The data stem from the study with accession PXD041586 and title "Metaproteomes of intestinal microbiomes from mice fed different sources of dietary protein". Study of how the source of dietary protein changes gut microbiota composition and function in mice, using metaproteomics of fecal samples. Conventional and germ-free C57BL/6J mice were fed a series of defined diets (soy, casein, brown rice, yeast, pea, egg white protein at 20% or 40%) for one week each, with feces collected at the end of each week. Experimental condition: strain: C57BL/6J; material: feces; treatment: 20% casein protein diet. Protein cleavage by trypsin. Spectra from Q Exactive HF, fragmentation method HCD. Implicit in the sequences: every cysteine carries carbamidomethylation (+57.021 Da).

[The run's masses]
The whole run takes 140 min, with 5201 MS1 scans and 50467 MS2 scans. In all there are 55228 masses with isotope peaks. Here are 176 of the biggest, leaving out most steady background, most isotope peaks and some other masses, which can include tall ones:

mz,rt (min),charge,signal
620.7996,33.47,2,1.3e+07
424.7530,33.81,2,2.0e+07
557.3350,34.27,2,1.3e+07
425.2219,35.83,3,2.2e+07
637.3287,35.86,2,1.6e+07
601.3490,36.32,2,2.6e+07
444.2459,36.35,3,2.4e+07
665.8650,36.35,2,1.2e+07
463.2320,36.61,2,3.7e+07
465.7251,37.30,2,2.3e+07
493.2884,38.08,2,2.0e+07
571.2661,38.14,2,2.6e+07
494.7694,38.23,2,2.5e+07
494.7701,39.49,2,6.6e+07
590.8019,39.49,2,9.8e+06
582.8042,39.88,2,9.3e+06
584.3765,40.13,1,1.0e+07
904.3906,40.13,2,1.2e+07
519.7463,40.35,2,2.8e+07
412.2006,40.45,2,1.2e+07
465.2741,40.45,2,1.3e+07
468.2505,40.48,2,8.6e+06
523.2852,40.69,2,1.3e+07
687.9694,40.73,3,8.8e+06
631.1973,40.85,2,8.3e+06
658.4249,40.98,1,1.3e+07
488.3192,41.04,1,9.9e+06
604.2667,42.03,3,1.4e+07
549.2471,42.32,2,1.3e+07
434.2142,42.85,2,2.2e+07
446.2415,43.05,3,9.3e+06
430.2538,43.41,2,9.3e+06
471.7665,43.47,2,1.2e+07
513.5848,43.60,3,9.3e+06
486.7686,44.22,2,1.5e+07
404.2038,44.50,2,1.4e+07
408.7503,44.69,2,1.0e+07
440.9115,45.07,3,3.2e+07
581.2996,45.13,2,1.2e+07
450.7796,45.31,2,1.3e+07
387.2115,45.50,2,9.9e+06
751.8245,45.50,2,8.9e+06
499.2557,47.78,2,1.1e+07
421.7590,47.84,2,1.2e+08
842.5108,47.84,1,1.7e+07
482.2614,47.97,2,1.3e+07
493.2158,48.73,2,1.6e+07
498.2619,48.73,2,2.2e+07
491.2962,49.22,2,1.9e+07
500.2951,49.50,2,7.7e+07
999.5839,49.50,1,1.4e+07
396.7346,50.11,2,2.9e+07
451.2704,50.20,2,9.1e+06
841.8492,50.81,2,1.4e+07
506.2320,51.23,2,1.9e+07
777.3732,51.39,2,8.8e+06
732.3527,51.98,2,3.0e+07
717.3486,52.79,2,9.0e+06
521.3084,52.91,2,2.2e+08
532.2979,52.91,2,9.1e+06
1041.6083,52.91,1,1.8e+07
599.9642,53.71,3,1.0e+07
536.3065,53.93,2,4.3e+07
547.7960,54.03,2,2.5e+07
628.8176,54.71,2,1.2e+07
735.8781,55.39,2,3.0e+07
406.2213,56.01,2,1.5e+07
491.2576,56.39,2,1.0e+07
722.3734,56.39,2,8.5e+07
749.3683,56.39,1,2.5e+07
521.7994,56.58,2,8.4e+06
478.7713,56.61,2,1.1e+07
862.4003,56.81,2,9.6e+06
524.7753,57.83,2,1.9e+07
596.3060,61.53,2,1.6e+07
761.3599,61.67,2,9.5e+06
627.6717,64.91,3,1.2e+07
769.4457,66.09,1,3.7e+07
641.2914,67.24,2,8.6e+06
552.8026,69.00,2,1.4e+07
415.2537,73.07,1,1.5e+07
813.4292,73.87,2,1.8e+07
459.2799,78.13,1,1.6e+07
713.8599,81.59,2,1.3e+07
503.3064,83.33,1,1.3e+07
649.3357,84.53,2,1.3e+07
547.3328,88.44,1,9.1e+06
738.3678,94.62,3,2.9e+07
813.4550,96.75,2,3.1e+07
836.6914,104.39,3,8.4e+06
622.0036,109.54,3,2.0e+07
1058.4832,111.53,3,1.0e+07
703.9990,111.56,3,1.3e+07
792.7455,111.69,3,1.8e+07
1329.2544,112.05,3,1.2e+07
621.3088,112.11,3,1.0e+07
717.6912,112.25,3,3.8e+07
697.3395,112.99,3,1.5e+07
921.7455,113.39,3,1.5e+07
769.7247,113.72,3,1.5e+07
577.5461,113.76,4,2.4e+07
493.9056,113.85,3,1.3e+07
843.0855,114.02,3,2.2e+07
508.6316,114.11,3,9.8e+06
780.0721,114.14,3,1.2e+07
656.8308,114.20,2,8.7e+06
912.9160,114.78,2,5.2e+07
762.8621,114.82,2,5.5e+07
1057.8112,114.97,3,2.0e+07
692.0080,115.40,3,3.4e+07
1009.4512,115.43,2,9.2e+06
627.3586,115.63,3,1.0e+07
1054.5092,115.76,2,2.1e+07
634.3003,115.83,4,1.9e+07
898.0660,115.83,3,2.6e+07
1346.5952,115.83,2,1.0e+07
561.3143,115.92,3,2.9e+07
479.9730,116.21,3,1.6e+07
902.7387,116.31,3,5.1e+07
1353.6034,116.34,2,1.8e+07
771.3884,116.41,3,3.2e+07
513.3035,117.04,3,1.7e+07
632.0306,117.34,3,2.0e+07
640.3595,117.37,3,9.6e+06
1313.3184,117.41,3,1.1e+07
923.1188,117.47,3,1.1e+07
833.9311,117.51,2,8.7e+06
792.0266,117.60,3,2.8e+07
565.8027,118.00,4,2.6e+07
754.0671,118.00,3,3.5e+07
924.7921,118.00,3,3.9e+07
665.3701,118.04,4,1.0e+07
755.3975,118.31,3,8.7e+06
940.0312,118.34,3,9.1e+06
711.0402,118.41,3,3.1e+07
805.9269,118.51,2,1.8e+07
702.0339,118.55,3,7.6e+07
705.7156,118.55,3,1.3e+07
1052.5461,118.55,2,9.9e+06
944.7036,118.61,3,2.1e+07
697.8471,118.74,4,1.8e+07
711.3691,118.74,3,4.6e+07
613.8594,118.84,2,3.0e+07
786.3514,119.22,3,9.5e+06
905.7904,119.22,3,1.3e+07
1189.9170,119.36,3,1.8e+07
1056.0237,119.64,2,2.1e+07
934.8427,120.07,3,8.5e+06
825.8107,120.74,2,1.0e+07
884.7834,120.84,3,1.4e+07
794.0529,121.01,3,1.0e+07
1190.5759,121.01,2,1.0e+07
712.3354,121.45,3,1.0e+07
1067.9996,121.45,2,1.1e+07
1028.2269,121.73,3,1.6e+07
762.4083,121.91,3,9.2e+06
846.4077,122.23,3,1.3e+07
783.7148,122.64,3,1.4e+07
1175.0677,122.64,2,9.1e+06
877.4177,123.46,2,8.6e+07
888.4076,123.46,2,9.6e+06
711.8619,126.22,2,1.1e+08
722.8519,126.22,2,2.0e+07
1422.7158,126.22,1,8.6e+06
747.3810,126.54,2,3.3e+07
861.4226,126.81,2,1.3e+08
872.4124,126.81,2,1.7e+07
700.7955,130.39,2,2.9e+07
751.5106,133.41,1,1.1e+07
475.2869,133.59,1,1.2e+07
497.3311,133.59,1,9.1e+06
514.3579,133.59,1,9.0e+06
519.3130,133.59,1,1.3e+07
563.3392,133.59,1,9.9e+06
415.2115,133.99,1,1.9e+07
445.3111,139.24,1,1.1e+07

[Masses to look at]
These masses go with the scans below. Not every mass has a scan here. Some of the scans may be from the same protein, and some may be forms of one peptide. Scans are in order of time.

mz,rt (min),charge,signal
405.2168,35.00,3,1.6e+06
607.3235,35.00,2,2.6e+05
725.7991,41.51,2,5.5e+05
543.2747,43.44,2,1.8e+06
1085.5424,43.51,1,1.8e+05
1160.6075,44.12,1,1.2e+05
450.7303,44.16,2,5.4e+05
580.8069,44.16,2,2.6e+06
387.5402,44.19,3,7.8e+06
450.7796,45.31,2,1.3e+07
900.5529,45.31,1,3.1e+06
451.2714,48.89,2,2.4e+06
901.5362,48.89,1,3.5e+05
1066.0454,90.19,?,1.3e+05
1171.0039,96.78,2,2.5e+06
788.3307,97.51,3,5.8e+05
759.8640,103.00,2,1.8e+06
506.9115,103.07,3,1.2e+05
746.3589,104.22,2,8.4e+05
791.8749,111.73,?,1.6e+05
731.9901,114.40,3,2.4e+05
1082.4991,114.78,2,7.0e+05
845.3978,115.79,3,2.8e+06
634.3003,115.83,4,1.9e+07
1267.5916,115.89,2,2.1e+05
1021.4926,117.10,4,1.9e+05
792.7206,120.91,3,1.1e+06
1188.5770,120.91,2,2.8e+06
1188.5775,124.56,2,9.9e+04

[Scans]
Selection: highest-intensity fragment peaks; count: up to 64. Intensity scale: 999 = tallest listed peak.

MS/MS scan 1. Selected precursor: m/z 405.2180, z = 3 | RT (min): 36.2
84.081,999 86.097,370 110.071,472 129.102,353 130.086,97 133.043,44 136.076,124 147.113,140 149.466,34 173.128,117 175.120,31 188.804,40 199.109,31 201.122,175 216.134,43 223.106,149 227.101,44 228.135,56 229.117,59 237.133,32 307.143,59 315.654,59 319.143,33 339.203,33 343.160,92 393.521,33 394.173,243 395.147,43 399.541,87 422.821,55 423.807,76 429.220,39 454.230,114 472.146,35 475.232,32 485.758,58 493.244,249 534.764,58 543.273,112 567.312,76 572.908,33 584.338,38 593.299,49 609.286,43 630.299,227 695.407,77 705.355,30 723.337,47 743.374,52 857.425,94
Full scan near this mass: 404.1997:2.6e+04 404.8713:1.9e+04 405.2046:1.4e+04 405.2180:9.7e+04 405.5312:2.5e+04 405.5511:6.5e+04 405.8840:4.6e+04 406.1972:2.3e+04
Fragment assignments: 147.11 y1, 307.14 y2, 394.17 y3, 493.24 y4, 630.30 y5, 315.65 y5++, 743.37 y6, 857.43 y7, 429.22 y7++, 485.76 y8++, 543.27 y9++, 584.34 b5, 129.10 y1-H2O, 130.09 y1-NH3, 475.23 y4-H2O, 534.76 y9-NH3++, 227.10 b2-NH3, 339.20 b3-H2O, 454.23 b4-NH3, 567.31 b5-NH3, 216.13 a2, 399.54 p-NH3+++, 201.12 internal DL-CO, 228.14 internal LN, 229.12 internal DL, 237.13 internal HV, 343.16 internal DLN, 84.08 Imm-K-NH3, 86.10 Imm-L/I, 110.07 Imm-H, 133.04 Imm-C(cam)
Leading candidate: KDLNIHVSCK (prob. 99%)
Protein: Scavenger receptor cysteine-rich domain-containing protein DMBT1 (Dmbt1, Q60997, Mus musculus)

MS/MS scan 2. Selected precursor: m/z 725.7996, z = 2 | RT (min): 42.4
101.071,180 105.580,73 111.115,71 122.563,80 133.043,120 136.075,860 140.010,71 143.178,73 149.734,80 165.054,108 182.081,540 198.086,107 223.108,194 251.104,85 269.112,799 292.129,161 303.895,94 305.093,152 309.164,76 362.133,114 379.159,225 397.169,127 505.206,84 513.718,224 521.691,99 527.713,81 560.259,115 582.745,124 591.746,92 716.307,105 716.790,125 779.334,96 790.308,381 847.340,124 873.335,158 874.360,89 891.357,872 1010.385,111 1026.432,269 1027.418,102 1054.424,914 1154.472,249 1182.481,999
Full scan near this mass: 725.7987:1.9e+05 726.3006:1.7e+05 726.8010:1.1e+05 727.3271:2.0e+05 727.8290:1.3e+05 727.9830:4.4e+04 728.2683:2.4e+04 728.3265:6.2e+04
Fragment assignments: 182.08 y1, 269.11 y2, 397.17 y3, 305.09 b3, 560.26 b5, 790.31 b7, 891.36 b8, 1054.42 b9, 527.71 b9++, 1182.48 b10, 591.75 b10++, 251.10 y2-H2O, 379.16 y3-H2O, 873.34 b8-H2O, 582.75 b10-H2O++, 1026.43 a9, 716.79 p-H2O++, 292.13 internal YQ, 101.07 Imm-Q, 133.04 Imm-C(cam), 136.08 Imm-Y
Leading candidate: SGCVRDDTYQSY (prob. 99%)
Protein: Scavenger receptor cysteine-rich domain-containing protein DMBT1 (Dmbt1, Q60997, Mus musculus)

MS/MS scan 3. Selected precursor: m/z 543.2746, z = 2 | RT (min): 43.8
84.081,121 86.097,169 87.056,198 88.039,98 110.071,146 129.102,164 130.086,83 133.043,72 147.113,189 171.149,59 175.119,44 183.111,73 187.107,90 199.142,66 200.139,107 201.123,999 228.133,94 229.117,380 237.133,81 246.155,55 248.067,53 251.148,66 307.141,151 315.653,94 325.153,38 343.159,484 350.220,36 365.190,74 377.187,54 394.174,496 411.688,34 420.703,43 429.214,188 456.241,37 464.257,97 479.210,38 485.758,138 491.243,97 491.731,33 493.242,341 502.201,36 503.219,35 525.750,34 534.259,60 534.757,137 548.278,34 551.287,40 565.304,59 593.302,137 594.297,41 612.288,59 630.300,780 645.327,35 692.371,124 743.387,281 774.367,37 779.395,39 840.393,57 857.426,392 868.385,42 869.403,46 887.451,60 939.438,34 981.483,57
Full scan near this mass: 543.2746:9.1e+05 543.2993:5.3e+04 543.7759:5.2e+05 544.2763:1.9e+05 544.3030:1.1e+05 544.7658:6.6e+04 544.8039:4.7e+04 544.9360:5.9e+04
Relative to scan 1, this peptide measures about 128.10 Da lighter. Shared peaks include that scan's y3, y4, y5, y5++, y6, y7, y7++ and y8++. Moved by the same mass: scan 1's b5 to 456.24 (b4 here).
Fragment assignments: 147.11 y1, 307.14 y2, 394.17 y3, 493.24 y4, 630.30 y5, 315.65 y5++, 743.39 y6, 857.43 y7, 429.21 y7++, 485.76 y8++, 229.12 b2, 343.16 b3, 456.24 b4, 593.30 b5, 692.37 b6, 779.40 b7, 939.44 b8, 129.10 y1-H2O, 130.09 y1-NH3, 612.29 y5-H2O, 840.39 y7-NH3, 420.70 y7-NH3++, 325.15 b3-H2O, 88.04 a1, 201.12 a2, 565.30 a5, 534.76 p-NH3++, 187.11 internal VS, 200.14 internal LN-CO, 228.13 internal LN, 237.13 internal HV, 248.07 internal SC, 251.15 internal IH, 350.22 internal IHV, 365.19 internal NIH, 464.26 internal NIHV, 84.08 Imm-K-NH3, 86.10 Imm-L/I, 87.06 Imm-N, 110.07 Imm-H, 133.04 Imm-C(cam)
Leading candidate: DLNIHVSCK (prob. 99%)
Protein: Scavenger receptor cysteine-rich domain-containing protein DMBT1 (Dmbt1, Q60997, Mus musculus)

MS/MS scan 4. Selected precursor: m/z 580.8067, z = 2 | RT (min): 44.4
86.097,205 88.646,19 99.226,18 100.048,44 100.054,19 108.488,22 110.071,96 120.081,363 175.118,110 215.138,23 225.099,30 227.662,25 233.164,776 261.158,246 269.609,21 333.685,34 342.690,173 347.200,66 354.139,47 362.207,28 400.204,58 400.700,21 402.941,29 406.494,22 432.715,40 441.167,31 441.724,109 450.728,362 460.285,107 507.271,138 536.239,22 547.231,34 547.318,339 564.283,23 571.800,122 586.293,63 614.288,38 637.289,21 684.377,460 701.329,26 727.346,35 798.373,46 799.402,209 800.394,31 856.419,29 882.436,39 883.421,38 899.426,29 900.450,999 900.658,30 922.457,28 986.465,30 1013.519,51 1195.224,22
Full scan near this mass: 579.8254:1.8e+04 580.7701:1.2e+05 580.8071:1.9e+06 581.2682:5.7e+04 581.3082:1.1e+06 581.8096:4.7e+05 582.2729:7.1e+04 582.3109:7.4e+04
Fragment assignments: 175.12 y1, 347.20 y3, 460.29 y4, 547.32 y5, 684.38 y6, 342.69 y6++, 799.40 y7, 400.20 y7++, 900.45 y8, 450.73 y8++, 507.27 y9++, 261.16 b2, 362.21 b3, 614.29 b5, 701.33 b6, 333.69 y6-H2O++, 882.44 y8-H2O, 883.42 y8-NH3, 441.72 y8-H2O++, 233.16 a2, 586.29 a5, 571.80 p-H2O++, 215.14 internal IT, 225.10 internal HS, 354.14 internal TDH, 86.10 Imm-L/I, 110.07 Imm-H, 120.08 Imm-F
Leading candidate: FITDHSITAR (prob. 99%)
Protein: Scavenger receptor cysteine-rich domain-containing protein DMBT1 (Dmbt1, Q60997, Mus musculus)

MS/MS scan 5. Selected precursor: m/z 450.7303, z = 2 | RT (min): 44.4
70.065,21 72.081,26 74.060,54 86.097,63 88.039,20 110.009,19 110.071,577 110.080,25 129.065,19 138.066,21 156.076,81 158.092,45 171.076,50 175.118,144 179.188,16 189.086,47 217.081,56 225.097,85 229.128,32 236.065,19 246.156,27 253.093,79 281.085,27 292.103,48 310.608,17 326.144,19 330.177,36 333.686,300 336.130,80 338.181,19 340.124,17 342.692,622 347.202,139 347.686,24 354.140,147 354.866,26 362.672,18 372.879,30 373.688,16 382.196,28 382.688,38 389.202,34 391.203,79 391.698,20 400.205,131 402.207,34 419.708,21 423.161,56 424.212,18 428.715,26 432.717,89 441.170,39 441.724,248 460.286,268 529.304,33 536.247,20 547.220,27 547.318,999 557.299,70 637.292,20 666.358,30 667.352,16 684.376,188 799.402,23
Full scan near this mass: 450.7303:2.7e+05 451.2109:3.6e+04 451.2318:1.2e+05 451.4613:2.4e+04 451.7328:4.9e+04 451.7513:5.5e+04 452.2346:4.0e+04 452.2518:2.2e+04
Compared with scan 4, the neutral mass is about 260.15 Da lighter. The two peak together, so the shorter may have broken off the longer in the ion source. The peaks in common include scan 4's y1, y3, y4, y5, y6, y6++, y7 and y7++. Moved by the same mass: scan 4's b5 to 354.14 (b3 here), b6 to 441.17 (b4 here).
Fragment assignments: 175.12 y1, 246.16 y2, 347.20 y3, 460.29 y4, 547.32 y5, 684.38 y6, 342.69 y6++, 799.40 y7, 400.21 y7++, 217.08 b2, 354.14 b3, 441.17 b4, 158.09 y1-NH3, 229.13 y2-NH3, 330.18 y3-NH3, 529.30 y5-H2O, 667.35 y6-NH3, 333.69 y6-H2O++, 391.20 y7-H2O++, 336.13 b3-H2O, 423.16 b4-H2O, 536.25 b5-H2O, 637.29 b6-H2O, 74.06 a1, 189.09 a2, 326.14 a3, 441.72 p-H2O++, 225.10 internal HS, 253.09 internal DH, 338.18 internal HSI, 340.12 internal DHS, 86.10 Imm-L/I, 88.04 Imm-D, 110.07 Imm-H
Leading candidate: TDHSITAR (prob. 99%)
Protein: Scavenger receptor cysteine-rich domain-containing protein DMBT1 (Dmbt1, Q60997, Mus musculus)

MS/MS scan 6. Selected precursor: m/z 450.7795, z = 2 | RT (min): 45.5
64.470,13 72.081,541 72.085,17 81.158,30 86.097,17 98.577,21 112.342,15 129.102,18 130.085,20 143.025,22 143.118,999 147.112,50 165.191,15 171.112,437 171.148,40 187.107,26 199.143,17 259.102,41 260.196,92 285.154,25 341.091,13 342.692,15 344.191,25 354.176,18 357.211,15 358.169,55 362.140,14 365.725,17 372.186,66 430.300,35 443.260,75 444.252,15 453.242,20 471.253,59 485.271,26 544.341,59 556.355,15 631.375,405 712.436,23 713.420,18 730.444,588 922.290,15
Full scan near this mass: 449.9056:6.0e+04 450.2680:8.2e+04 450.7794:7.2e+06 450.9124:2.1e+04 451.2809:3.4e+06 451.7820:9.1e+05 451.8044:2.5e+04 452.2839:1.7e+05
Fragment assignments: 147.11 y1, 260.20 y2, 430.30 y4, 544.34 y5, 631.38 y6, 730.44 y7, 365.73 y7++, 171.11 b2, 357.21 b4, 471.25 b5, 129.10 y1-H2O, 130.09 y1-NH3, 712.44 y7-H2O, 713.42 y7-NH3, 453.24 b5-H2O, 143.12 a2, 443.26 a5, 171.15 internal VV-CO, 187.11 internal VS, 199.14 internal VV, 259.10 internal SNG, 285.15 internal NGI, 358.17 internal VSNG, 372.19 internal SNGI, 72.08 Imm-V, 86.10 Imm-L/I
Leading candidate: AVVSNGIIK (prob. 90%)
Protein: Scavenger receptor cysteine-rich domain-containing protein DMBT1 (Dmbt1, Q60997, Mus musculus)

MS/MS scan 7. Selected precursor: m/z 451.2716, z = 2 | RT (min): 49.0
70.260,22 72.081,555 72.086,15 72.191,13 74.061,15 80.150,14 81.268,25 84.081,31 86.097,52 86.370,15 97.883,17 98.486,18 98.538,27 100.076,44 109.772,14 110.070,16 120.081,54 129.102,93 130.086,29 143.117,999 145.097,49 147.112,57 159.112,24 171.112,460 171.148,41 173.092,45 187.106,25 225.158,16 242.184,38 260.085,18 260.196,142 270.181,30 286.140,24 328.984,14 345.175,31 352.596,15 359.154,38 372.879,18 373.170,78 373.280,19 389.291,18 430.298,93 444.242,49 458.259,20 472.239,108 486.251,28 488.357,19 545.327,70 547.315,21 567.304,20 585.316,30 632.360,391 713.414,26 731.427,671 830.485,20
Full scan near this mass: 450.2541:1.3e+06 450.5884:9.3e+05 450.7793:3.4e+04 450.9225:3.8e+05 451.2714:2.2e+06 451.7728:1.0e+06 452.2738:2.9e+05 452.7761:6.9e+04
Relative to scan 6, this peptide measures about 0.98 Da heavier. Shared peaks include that scan's b2, y1, y2 and y4. Moved by the same mass: scan 6's b5 to 472.24, y5 to 545.33, y6 to 632.36, y7 to 731.43.
Fragment assignments: 147.11 y1, 260.20 y2, 373.28 y3, 430.30 y4, 545.33 y5, 632.36 y6, 731.43 y7, 171.11 b2, 270.18 b3, 472.24 b5, 129.10 y1-H2O, 130.09 y1-NH3, 713.41 y7-H2O, 143.12 a2, 242.18 a3, 444.24 a5, 159.11 internal VS-CO, 187.11 internal VS, 260.09 internal SN(+0.98)G, 286.14 internal N(+0.98)GI, 359.15 internal VSN(+0.98)G, 373.17 internal SN(+0.98)GI, 72.08 Imm-V, 84.08 Imm-K-NH3, 86.10 Imm-L/I
Leading candidate: AVVSN(+0.98)GIIK (prob. 99%)
Protein: Scavenger receptor cysteine-rich domain-containing protein DMBT1 (Dmbt1, Q60997, Mus musculus)

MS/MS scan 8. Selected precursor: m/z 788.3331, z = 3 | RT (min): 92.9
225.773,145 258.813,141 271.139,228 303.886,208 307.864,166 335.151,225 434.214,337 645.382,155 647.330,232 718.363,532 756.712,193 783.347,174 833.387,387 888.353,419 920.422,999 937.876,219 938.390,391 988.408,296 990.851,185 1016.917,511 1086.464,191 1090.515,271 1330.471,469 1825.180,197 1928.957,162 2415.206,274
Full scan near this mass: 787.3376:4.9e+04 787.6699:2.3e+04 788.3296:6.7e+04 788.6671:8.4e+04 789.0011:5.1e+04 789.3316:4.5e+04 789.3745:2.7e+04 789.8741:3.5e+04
Fragment assignments: 335.15 y2, 434.21 y3, 647.33 y5, 718.36 y6, 833.39 y7, 920.42 y8, 1090.52 y10, 888.35 y15++, 937.88 y16++, 988.41 y17++, 1016.92 y18++, 1330.47 b12
Leading candidate: GSWGTVCDDSWGISDANVVCR with a sodium ion in place of a proton (+21.982 Da); the site is not settled (prob. 90%)
Protein: Scavenger receptor cysteine-rich domain-containing protein DMBT1 (Dmbt1, Q60997, Mus musculus)

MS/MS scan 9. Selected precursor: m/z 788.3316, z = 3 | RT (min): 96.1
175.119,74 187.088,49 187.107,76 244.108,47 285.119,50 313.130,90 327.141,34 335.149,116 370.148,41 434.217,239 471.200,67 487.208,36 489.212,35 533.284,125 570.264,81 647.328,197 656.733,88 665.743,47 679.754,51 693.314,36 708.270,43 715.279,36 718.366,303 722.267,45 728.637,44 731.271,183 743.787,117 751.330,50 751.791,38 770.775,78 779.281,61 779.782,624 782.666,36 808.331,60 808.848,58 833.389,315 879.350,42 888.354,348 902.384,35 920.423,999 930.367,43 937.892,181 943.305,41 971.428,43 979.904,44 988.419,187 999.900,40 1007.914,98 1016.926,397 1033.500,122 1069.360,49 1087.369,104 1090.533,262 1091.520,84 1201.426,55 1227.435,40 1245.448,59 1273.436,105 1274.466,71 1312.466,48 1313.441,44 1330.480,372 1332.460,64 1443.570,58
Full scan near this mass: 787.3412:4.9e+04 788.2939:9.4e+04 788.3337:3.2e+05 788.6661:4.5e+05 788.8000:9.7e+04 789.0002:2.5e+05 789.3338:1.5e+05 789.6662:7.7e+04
Same precursor as scan 8, but 3 min later. Shared peaks include that scan's y6, y7, y8, y10, y15++, y16++, y17++ and y18++.
Fragment assignments: 175.12 y1, 335.15 y2, 434.22 y3, 533.28 y4, 647.33 y5, 718.37 y6, 833.39 y7, 920.42 y8, 1033.50 y9, 1090.53 y10, 808.33 y14++, 888.35 y15++, 937.89 y16++, 988.42 y17++, 1016.93 y18++, 489.21 b5, 1087.37 b10, 1273.44 b11, 1330.48 b12, 1443.57 b13, 879.35 y15-H2O++, 979.90 y17-NH3++, 1007.91 y18-H2O++, 313.13 b3-H2O, 370.15 b4-H2O, 471.20 b5-H2O, 570.26 b6-H2O, 1069.36 b10-H2O, 1312.47 b12-H2O, 782.67 p-NH3+++, 244.11 internal WG
Leading candidate: GSWGTVCDDSWGISDANVVCR + a sodium ion in place of a proton (+21.982 Da) (site open) (prob. 90%)
Protein: Scavenger receptor cysteine-rich domain-containing protein DMBT1 (Dmbt1, Q60997, Mus musculus)

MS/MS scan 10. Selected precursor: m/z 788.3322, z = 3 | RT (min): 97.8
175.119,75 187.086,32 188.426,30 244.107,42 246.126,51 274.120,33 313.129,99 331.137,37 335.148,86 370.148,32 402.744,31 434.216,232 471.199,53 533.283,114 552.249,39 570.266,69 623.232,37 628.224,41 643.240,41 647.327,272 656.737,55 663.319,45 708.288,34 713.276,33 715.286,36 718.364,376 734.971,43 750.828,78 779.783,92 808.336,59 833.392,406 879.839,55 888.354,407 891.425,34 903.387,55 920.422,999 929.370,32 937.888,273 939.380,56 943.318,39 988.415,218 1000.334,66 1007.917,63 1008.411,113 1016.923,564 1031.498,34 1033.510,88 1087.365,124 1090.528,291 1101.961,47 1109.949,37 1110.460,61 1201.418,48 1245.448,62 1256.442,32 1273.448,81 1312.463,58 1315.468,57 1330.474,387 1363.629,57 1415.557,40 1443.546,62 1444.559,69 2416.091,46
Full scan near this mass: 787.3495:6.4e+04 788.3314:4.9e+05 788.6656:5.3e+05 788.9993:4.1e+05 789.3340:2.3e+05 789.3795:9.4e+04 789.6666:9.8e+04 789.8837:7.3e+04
The same precursor as scan 9, but 2 min later. A modification may sit on another residue here, which would move the fragments between the two sites. Recurring here: scan 9's y8, y9, y10, y14++, y15++, y16++, y17++ and y18++.
Fragment assignments: 175.12 y1, 335.15 y2, 434.22 y3, 533.28 y4, 647.33 y5, 718.36 y6, 833.39 y7, 920.42 y8, 1033.51 y9, 1090.53 y10, 1363.63 y12, 750.83 y13++, 808.34 y14++, 888.35 y15++, 937.89 y16++, 988.42 y17++, 1016.92 y18++, 1109.95 y19++, 331.14 b3, 1000.33 b9, 1087.37 b10, 1273.45 b11, 1330.47 b12, 1443.55 b13, 903.39 y8-NH3, 879.84 y15-NH3++, 929.37 y16-NH3++, 1007.92 y18-H2O++, 1008.41 y18-NH3++, 313.13 b3-H2O, 370.15 b4-H2O, 471.20 b5-H2O, 570.27 b6-H2O, 1312.46 b12-H2O, 1245.45 a11, 1415.56 a13, 244.11 internal WG, 274.12 internal SW, 1110.46 y19++ isotope, 1444.56 b13 isotope
Leading candidate: GSWGTVCDDSWGISDANVVCR with a sodium ion in place of a proton (+21.982 Da); the site is not settled (prob. 90%)
Protein: Scavenger receptor cysteine-rich domain-containing protein DMBT1 (Dmbt1, Q60997, Mus musculus)

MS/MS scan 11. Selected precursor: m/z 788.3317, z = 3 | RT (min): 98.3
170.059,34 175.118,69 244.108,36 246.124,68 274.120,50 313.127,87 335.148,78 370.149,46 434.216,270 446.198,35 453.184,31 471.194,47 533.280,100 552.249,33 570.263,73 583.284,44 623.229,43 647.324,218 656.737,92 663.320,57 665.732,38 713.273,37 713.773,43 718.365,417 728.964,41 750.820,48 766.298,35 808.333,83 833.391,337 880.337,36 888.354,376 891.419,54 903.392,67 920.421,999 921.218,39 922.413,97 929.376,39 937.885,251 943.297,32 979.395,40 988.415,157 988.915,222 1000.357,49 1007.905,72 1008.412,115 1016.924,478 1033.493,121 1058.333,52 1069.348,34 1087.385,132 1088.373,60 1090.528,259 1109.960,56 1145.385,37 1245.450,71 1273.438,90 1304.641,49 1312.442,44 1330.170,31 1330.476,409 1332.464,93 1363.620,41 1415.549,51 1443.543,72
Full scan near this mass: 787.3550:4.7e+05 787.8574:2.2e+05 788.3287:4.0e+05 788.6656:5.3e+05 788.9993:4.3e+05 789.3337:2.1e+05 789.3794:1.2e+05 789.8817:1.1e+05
The same precursor as scan 9, but 2 min later. A modification may sit on another residue here, which would move the fragments between the two sites. Shared peaks include that scan's y8, y9, y10, y14++, y15++, y16++, y17++ and y18++.
Fragment assignments: 175.12 y1, 335.15 y2, 434.22 y3, 533.28 y4, 647.32 y5, 718.37 y6, 833.39 y7, 920.42 y8, 1033.49 y9, 1090.53 y10, 1363.62 y12, 750.82 y13++, 808.33 y14++, 888.35 y15++, 937.89 y16++, 988.42 y17++, 1016.92 y18++, 1109.96 y19++, 1000.36 b9, 1087.39 b10, 1273.44 b11, 1330.48 b12, 1443.54 b13, 903.39 y8-NH3, 929.38 y16-NH3++, 979.40 y17-H2O++, 1007.91 y18-H2O++, 1008.41 y18-NH3++, 313.13 b3-H2O, 370.15 b4-H2O, 471.19 b5-H2O, 570.26 b6-H2O, 1069.35 b10-H2O, 1312.44 b12-H2O, 1245.45 a11, 244.11 internal WG, 988.92 y17++ isotope
Leading candidate: GSWGTVCDDSWGISDANVVCR with a sodium ion in place of a proton (+21.982 Da); the site is not settled (prob. 90%)
Protein: Scavenger receptor cysteine-rich domain-containing protein DMBT1 (Dmbt1, Q60997, Mus musculus)

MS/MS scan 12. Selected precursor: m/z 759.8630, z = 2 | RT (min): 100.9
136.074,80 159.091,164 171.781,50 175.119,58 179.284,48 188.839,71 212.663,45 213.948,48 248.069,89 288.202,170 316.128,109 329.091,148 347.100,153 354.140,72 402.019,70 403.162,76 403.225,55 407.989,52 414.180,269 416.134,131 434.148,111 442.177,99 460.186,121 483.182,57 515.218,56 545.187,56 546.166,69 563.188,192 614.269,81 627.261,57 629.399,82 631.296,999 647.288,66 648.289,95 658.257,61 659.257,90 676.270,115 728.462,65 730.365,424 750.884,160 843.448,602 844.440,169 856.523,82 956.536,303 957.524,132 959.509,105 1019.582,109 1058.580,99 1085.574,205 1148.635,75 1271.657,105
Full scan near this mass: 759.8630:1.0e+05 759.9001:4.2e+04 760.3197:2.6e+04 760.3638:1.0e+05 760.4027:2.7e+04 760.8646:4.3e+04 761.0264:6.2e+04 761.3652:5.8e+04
Fragment assignments: 175.12 y1, 631.30 y5, 730.37 y6, 843.45 y7, 956.54 y8, 1085.57 y9, 1271.66 y10, 248.07 b2, 434.15 b3, 563.19 b4, 676.27 b5, 614.27 y5-NH3, 416.13 b3-H2O, 316.13 internal WE, 403.16 internal SWE, 159.09 Imm-W
Leading candidate: CSWEILVPNMNR (prob. 99%)
Protein: Scavenger receptor cysteine-rich domain-containing protein DMBT1 (Dmbt1, Q60997, Mus musculus)

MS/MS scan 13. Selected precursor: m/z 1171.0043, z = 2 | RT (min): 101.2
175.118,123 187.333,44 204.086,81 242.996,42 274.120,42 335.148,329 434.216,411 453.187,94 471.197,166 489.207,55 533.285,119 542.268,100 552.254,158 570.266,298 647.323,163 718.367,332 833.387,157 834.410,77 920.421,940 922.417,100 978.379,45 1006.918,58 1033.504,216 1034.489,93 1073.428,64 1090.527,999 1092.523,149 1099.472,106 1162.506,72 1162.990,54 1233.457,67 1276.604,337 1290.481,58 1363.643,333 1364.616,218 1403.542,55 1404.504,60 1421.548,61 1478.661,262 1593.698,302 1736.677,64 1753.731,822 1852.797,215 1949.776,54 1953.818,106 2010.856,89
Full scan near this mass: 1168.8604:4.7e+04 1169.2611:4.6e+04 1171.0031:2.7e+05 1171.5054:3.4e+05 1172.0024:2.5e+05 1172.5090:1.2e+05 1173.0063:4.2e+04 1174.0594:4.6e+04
Against scan 9, the neutral mass is about 21.98 Da lighter. The peaks in common include that scan's y3, y4, y5, y6, y7, y8, y9 and y10.
Fragment assignments: 175.12 y1, 335.15 y2, 434.22 y3, 533.29 y4, 647.32 y5, 718.37 y6, 833.39 y7, 920.42 y8, 1033.50 y9, 1090.53 y10, 1276.60 y11, 1363.64 y12, 1478.66 y13, 1593.70 y14, 1753.73 y15, 1852.80 y16, 1953.82 y17, 2010.86 y18, 489.21 b5, 1736.68 y15-NH3, 471.20 b5-H2O, 570.27 b6-H2O, 1233.46 b11-H2O, 1290.48 b12-H2O
Leading candidate: GSWGTVCDDSWGISDANVVCR (prob. 99%)
Protein: Scavenger receptor cysteine-rich domain-containing protein DMBT1 (Dmbt1, Q60997, Mus musculus)

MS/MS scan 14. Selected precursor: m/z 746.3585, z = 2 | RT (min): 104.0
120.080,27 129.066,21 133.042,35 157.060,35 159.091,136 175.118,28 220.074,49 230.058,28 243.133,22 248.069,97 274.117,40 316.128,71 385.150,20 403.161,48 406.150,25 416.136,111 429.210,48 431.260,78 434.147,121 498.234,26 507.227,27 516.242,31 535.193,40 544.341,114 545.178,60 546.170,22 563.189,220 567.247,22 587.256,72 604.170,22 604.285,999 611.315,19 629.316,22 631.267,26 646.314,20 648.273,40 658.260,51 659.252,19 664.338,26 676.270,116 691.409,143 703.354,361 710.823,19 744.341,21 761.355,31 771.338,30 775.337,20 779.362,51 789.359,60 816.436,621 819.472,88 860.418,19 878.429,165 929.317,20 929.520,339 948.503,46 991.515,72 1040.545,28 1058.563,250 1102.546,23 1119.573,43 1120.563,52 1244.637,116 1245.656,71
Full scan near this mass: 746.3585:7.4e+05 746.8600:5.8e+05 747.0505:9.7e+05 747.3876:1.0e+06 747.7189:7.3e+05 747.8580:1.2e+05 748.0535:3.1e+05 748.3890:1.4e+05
Fragment assignments: 175.12 y1, 507.23 y4, 604.29 y5, 703.35 y6, 816.44 y7, 929.52 y8, 1058.56 y9, 1244.64 y10, 248.07 b2, 434.15 b3, 563.19 b4, 676.27 b5, 789.36 b6, 587.26 y5-NH3, 1040.55 y9-H2O, 230.06 b2-H2O, 416.14 b3-H2O, 545.18 b4-H2O, 658.26 b5-H2O, 133.04 a1, 220.07 a2, 406.15 a3, 535.19 a4, 243.13 internal EI, 274.12 internal SW, 316.13 internal WE, 385.15 internal SWE-H2O, 403.16 internal SWE, 429.21 internal WEI, 516.24 internal SWEI, 159.09 Imm-W
Leading candidate: CSWEILVPSMNR (prob. 99%)
Protein: Scavenger receptor cysteine-rich domain-containing protein DMBT1 (Dmbt1, Q60997, Mus musculus)

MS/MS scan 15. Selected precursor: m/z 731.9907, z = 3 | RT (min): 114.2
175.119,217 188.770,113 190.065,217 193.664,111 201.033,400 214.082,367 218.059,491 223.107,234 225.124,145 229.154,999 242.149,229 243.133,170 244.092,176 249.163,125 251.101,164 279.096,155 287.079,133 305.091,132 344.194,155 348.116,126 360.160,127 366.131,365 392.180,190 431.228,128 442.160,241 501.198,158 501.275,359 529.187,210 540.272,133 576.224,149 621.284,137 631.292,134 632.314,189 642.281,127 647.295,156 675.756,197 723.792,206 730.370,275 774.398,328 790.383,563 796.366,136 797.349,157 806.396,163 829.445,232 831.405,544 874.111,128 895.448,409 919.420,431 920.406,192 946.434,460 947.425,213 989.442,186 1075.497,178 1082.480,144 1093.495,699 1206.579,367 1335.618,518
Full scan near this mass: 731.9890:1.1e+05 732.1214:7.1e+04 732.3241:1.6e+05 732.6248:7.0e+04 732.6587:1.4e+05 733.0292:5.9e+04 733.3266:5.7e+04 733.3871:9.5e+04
Fragment assignments: 229.15 y2, 540.27 y5, 774.40 y7, 831.41 y8, 946.43 y9, 1093.50 y10, 1206.58 y11, 1335.62 y12, 806.40 y14++, 218.06 b2, 305.09 b3, 1075.50 y10-H2O, 287.08 b3-H2O, 190.07 a2, 348.12 internal SYD-H2O, 366.13 internal SYD, 392.18 internal DYI, 442.16 internal YDY, 529.19 internal SYDY
Leading candidate: GCSYDYIEIFDGPHHSSPL (prob. 99%)
Protein: Scavenger receptor cysteine-rich domain-containing protein DMBT1 (Dmbt1, Q60997, Mus musculus)

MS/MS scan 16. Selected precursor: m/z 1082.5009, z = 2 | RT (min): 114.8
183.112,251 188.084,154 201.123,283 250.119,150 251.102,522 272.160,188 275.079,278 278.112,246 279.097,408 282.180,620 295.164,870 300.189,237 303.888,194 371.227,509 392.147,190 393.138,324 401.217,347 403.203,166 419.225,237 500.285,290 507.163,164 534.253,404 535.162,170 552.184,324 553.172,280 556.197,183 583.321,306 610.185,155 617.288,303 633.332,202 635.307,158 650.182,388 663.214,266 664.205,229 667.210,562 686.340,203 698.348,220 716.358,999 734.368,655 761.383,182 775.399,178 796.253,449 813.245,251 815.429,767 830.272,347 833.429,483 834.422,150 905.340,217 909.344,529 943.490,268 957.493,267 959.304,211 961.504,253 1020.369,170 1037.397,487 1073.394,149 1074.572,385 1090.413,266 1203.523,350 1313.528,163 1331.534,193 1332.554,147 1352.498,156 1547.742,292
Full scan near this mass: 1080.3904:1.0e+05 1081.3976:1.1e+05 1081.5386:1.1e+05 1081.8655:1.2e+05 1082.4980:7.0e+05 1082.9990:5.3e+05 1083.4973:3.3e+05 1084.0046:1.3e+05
Fragment assignments: 295.16 y2, 1090.41 y9, 1331.53 y11, 201.12 b2, 300.19 b3, 371.23 b4, 734.37 b7, 833.43 b8, 961.50 b9, 1074.57 b10, 1073.39 y9-NH3, 1313.53 y11-H2O, 183.11 b2-H2O, 282.18 b3-H2O, 500.29 b5-H2O, 716.36 b7-H2O, 815.43 b8-H2O, 943.49 b9-H2O, 272.16 internal TVA, 275.08 internal GGC, 393.14 internal NYD, 419.23 internal TVAF, 553.17 internal CNYD, 556.20 internal NYDY
Leading candidate: VTVAFTDVQLEGGCNYDYI (prob. 90%)
Protein: Scavenger receptor cysteine-rich domain-containing protein DMBT1 (Dmbt1, Q60997, Mus musculus)

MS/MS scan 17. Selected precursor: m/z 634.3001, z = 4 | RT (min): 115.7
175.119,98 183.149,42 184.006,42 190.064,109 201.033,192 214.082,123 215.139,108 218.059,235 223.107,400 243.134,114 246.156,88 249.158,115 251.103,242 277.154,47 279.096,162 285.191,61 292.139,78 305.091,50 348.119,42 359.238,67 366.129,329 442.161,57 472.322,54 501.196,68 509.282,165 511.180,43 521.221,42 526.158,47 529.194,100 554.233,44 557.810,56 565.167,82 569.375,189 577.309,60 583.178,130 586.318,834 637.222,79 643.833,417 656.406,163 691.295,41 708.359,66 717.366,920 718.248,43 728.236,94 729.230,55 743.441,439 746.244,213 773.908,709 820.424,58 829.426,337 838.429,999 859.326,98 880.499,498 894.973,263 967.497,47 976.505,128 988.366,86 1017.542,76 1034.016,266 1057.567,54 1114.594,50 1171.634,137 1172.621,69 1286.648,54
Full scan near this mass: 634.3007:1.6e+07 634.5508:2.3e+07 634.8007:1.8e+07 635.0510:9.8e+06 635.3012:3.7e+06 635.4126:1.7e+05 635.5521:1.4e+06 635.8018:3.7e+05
Relative to scan 15, the neutral mass is about 340.22 Da heavier. Shared peaks include scan 15's b2 and b3. Moved by the same mass, divided by the ion's charge: scan 15's y2 to 569.38 (y5 here), y5 to 880.50 (y8 here), y8 to 1171.63 (y11 here), y9 to 1286.65 (y12 here), y14++ to 976.51 (y17++ here).
Fragment assignments: 175.12 y1, 246.16 y2, 359.24 y3, 472.32 y4, 569.38 y5, 285.19 y5++, 656.41 y6, 743.44 y7, 880.50 y8, 509.28 y9++, 557.81 y10++, 1171.63 y11, 586.32 y11++, 1286.65 y12, 643.83 y12++, 717.37 y13++, 773.91 y14++, 838.43 y15++, 894.97 y16++, 976.51 y17++, 1034.02 y18++, 218.06 b2, 305.09 b3, 583.18 b5, 746.24 b6, 859.33 b7, 988.37 b8, 577.31 y11-H2O++, 708.36 y13-H2O++, 829.43 y15-H2O++, 967.50 y17-H2O++, 565.17 b5-H2O, 728.24 b6-H2O, 190.06 a2, 718.25 a6, 215.14 internal IE-CO, 223.11 internal SY-CO, 243.13 internal IE, 249.16 internal YI-CO, 251.10 internal SY, 277.15 internal YI, 279.10 internal YD, 292.14 internal GPH, 348.12 internal SYD-H2O, 366.13 internal SYD, 442.16 internal YDY, 521.22 internal DYIE, 526.16 internal CSYD, 529.19 internal SYDY
Leading candidate: GCSYDYIEIFDGPHHSSPLIAR (prob. 99%)
Protein: Scavenger receptor cysteine-rich domain-containing protein DMBT1 (Dmbt1, Q60997, Mus musculus)

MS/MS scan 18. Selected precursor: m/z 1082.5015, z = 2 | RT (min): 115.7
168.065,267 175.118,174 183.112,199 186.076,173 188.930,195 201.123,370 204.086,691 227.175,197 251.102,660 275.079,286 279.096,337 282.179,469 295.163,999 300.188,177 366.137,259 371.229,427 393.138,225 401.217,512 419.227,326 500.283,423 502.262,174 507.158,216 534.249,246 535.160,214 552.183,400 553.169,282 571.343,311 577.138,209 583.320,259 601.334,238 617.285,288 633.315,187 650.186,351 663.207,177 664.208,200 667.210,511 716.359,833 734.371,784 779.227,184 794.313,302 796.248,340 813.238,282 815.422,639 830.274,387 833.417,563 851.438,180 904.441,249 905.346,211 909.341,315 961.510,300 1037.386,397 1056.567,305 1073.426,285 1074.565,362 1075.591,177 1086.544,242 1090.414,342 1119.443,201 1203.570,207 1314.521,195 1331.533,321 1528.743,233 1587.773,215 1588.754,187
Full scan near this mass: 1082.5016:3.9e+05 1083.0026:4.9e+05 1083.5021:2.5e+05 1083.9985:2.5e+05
The same precursor as scan 16. Recurring here: scan 16's b3, b4, b7, b9, b10, y2, y9 and y11.
Fragment assignments: 295.16 y2, 1090.41 y9, 1331.53 y11, 201.12 b2, 300.19 b3, 371.23 b4, 734.37 b7, 961.51 b9, 1074.57 b10, 1314.52 y11-NH3, 183.11 b2-H2O, 282.18 b3-H2O, 500.28 b5-H2O, 601.33 b6-H2O, 716.36 b7-H2O, 815.42 b8-H2O, 1056.57 b10-H2O, 275.08 internal GGC, 393.14 internal NYD, 419.23 internal TVAF, 553.17 internal CNYD
Leading candidate: VTVAFTDVQLEGGCNYDYI (prob. 90%)
Protein: Scavenger receptor cysteine-rich domain-containing protein DMBT1 (Dmbt1, Q60997, Mus musculus)

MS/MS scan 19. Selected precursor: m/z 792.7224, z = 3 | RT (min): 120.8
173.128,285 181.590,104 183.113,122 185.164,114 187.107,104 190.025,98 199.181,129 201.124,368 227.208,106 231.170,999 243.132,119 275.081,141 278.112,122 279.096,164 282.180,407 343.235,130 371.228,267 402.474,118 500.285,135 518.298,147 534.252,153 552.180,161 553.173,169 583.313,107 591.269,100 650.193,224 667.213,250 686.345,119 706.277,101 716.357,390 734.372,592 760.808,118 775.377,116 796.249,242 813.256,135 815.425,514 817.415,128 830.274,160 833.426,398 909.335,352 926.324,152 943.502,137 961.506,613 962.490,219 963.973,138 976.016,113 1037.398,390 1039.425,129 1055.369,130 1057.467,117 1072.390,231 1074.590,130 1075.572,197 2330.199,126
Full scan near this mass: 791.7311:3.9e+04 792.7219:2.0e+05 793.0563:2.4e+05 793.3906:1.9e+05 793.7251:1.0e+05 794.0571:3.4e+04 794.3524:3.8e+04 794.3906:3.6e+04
Relative to scan 18, this peptide measures about 212.16 Da heavier. Shared peaks include that scan's b2, b4, b7 and b9.
Fragment assignments: 231.17 y2, 201.12 b2, 371.23 b4, 518.30 b5, 734.37 b7, 833.43 b8, 961.51 b9, 1074.59 b10, 183.11 b2-H2O, 282.18 b3-H2O, 500.29 b5-H2O, 716.36 b7-H2O, 815.43 b8-H2O, 943.50 b9-H2O, 173.13 a2, 343.24 a4, 243.13 internal LE, 275.08 internal CN, 278.11 internal NY, 279.10 internal YD, 553.17 internal CNYD
Leading candidate: VTVAFTDVQLEGGCNYDYILV (prob. 90%)
Protein: Scavenger receptor cysteine-rich domain-containing protein DMBT1 (Dmbt1, Q60997, Mus musculus)

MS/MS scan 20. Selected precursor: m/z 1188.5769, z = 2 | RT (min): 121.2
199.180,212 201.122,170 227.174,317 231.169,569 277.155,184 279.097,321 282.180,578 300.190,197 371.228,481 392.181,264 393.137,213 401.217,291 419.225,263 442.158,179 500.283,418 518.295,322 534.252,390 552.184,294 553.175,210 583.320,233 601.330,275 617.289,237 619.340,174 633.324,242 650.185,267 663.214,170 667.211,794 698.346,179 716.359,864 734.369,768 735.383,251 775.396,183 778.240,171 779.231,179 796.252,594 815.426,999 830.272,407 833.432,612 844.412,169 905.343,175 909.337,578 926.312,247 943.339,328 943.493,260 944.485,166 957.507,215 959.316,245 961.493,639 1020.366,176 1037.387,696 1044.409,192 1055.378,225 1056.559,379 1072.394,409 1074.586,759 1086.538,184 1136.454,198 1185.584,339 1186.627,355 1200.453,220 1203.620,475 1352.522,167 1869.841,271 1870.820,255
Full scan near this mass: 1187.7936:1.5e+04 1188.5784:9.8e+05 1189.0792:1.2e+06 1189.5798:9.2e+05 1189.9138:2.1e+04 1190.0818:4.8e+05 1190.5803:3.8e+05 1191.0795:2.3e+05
Same neutral mass as scan 19, in a different charge state and at about the same time. Shared peaks include that scan's b2, b4, b5, b7, b8, b9, b10 and y2.
Fragment assignments: 231.17 y2, 201.12 b2, 300.19 b3, 371.23 b4, 518.30 b5, 619.34 b6, 734.37 b7, 833.43 b8, 961.49 b9, 1074.59 b10, 1203.62 b11, 1869.84 b17, 282.18 b3-H2O, 500.28 b5-H2O, 601.33 b6-H2O, 716.36 b7-H2O, 815.43 b8-H2O, 943.49 b9-H2O, 1056.56 b10-H2O, 199.18 internal IL-CO, 227.17 internal IL, 277.16 internal YI, 279.10 internal YD, 392.18 internal DYI, 393.14 internal NYD, 419.23 internal TVAF, 442.16 internal YDY
Leading candidate: VTVAFTDVQLEGGCNYDYILV (prob. 99%)
Protein: Scavenger receptor cysteine-rich domain-containing protein DMBT1 (Dmbt1, Q60997, Mus musculus)

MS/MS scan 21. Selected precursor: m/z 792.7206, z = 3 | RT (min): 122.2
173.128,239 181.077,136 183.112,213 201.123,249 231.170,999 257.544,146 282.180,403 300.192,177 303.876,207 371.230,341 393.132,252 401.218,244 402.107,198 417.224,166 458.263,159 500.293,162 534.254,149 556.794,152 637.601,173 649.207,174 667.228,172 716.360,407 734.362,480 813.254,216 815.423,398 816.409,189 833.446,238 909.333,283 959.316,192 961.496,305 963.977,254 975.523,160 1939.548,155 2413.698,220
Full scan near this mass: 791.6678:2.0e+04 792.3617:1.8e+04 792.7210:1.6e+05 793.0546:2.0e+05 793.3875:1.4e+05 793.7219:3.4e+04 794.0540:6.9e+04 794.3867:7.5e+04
Same neutral mass as scan 20, at another charge. Recurring here: scan 20's b2, b3, b4, b8, b9 and y2.
Fragment assignments: 231.17 y2, 201.12 b2, 300.19 b3, 371.23 b4, 833.45 b8, 961.50 b9, 183.11 b2-H2O, 282.18 b3-H2O, 716.36 b7-H2O, 815.42 b8-H2O, 173.13 a2
Leading candidate: VTVAFTDVQLEGGCNYDYILV (prob. 90%)
Protein: Scavenger receptor cysteine-rich domain-containing protein DMBT1 (Dmbt1, Q60997, Mus musculus)

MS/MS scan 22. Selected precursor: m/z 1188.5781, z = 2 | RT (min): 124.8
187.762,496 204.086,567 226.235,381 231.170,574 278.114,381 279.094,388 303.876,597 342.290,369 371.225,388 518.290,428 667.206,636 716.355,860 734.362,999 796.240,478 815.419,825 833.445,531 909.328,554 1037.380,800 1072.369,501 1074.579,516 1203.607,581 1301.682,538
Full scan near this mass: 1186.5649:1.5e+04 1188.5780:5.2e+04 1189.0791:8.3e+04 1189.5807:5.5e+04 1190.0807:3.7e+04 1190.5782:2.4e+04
The same neutral mass as scan 21, in a different charge state, but 3 min later. Recurring here: that scan's b4, b8 and y2.
Fragment assignments: 231.17 y2, 371.23 b4, 518.29 b5, 734.36 b7, 833.45 b8, 1074.58 b10, 1203.61 b11, 716.36 b7-H2O, 815.42 b8-H2O, 279.09 internal YD
Leading candidate: VTVAFTDVQLEGGCNYDYILV (prob. 90%)
Protein: Scavenger receptor cysteine-rich domain-containing protein DMBT1 (Dmbt1, Q60997, Mus musculus)

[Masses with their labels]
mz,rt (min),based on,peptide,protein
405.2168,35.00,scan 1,KDLNIHVSCK,Dmbt1
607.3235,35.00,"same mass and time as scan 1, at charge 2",KDLNIHVSCK,Dmbt1
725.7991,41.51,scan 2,SGCVRDDTYQSY,Dmbt1
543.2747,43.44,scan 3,DLNIHVSCK,Dmbt1
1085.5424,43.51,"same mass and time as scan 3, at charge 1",DLNIHVSCK,Dmbt1
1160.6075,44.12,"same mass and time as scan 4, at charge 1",FITDHSITAR,Dmbt1
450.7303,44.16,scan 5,TDHSITAR,Dmbt1
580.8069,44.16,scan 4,FITDHSITAR,Dmbt1
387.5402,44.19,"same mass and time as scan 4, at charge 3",FITDHSITAR,Dmbt1
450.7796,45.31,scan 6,AVVSNGIIK,Dmbt1
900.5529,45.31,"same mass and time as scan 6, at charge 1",AVVSNGIIK,Dmbt1
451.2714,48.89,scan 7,AVVSN(+0.98)GIIK,Dmbt1
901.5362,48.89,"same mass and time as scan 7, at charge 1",AVVSN(+0.98)GIIK,Dmbt1
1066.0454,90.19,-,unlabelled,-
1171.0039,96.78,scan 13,GSWGTVCDDSWGISDANVVCR,Dmbt1
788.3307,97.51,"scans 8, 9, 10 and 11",GSWGTVCDDSWGISDANVVCR with a sodium ion in place of a proton (+21.982 Da) (unlocalised),Dmbt1
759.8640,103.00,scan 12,CSWEILVPNMNR,Dmbt1
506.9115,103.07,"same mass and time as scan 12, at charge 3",CSWEILVPNMNR,Dmbt1
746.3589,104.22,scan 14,CSWEILVPSMNR,Dmbt1
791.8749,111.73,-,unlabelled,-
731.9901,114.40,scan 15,GCSYDYIEIFDGPHHSSPL,Dmbt1
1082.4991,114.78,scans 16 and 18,VTVAFTDVQLEGGCNYDYI,Dmbt1
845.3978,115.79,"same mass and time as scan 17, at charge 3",GCSYDYIEIFDGPHHSSPLIAR,Dmbt1
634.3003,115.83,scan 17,GCSYDYIEIFDGPHHSSPLIAR,Dmbt1
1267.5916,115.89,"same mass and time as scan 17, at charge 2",GCSYDYIEIFDGPHHSSPLIAR,Dmbt1
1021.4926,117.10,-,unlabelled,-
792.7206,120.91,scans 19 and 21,VTVAFTDVQLEGGCNYDYILV,Dmbt1
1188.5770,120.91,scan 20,VTVAFTDVQLEGGCNYDYILV,Dmbt1
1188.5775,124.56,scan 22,VTVAFTDVQLEGGCNYDYILV,Dmbt1

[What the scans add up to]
- Scans 1, 2, 3, 4, 5, 6, 7, 8, 9, 10, 11, 12, 13, 14, 15, 16, 17, 18, 19, 20, 21 and 22: 13 peptides of Scavenger receptor cysteine-rich domain-containing protein DMBT1 (Dmbt1, Q60997, Mus musculus). These scans cover residues 1165-1176, 1303-1323, 1407-1418, 1529-1549, 1683-1704, 1724-1733, 1824-1832, 1835-1844 and 1939-1950 of its 2085 residues.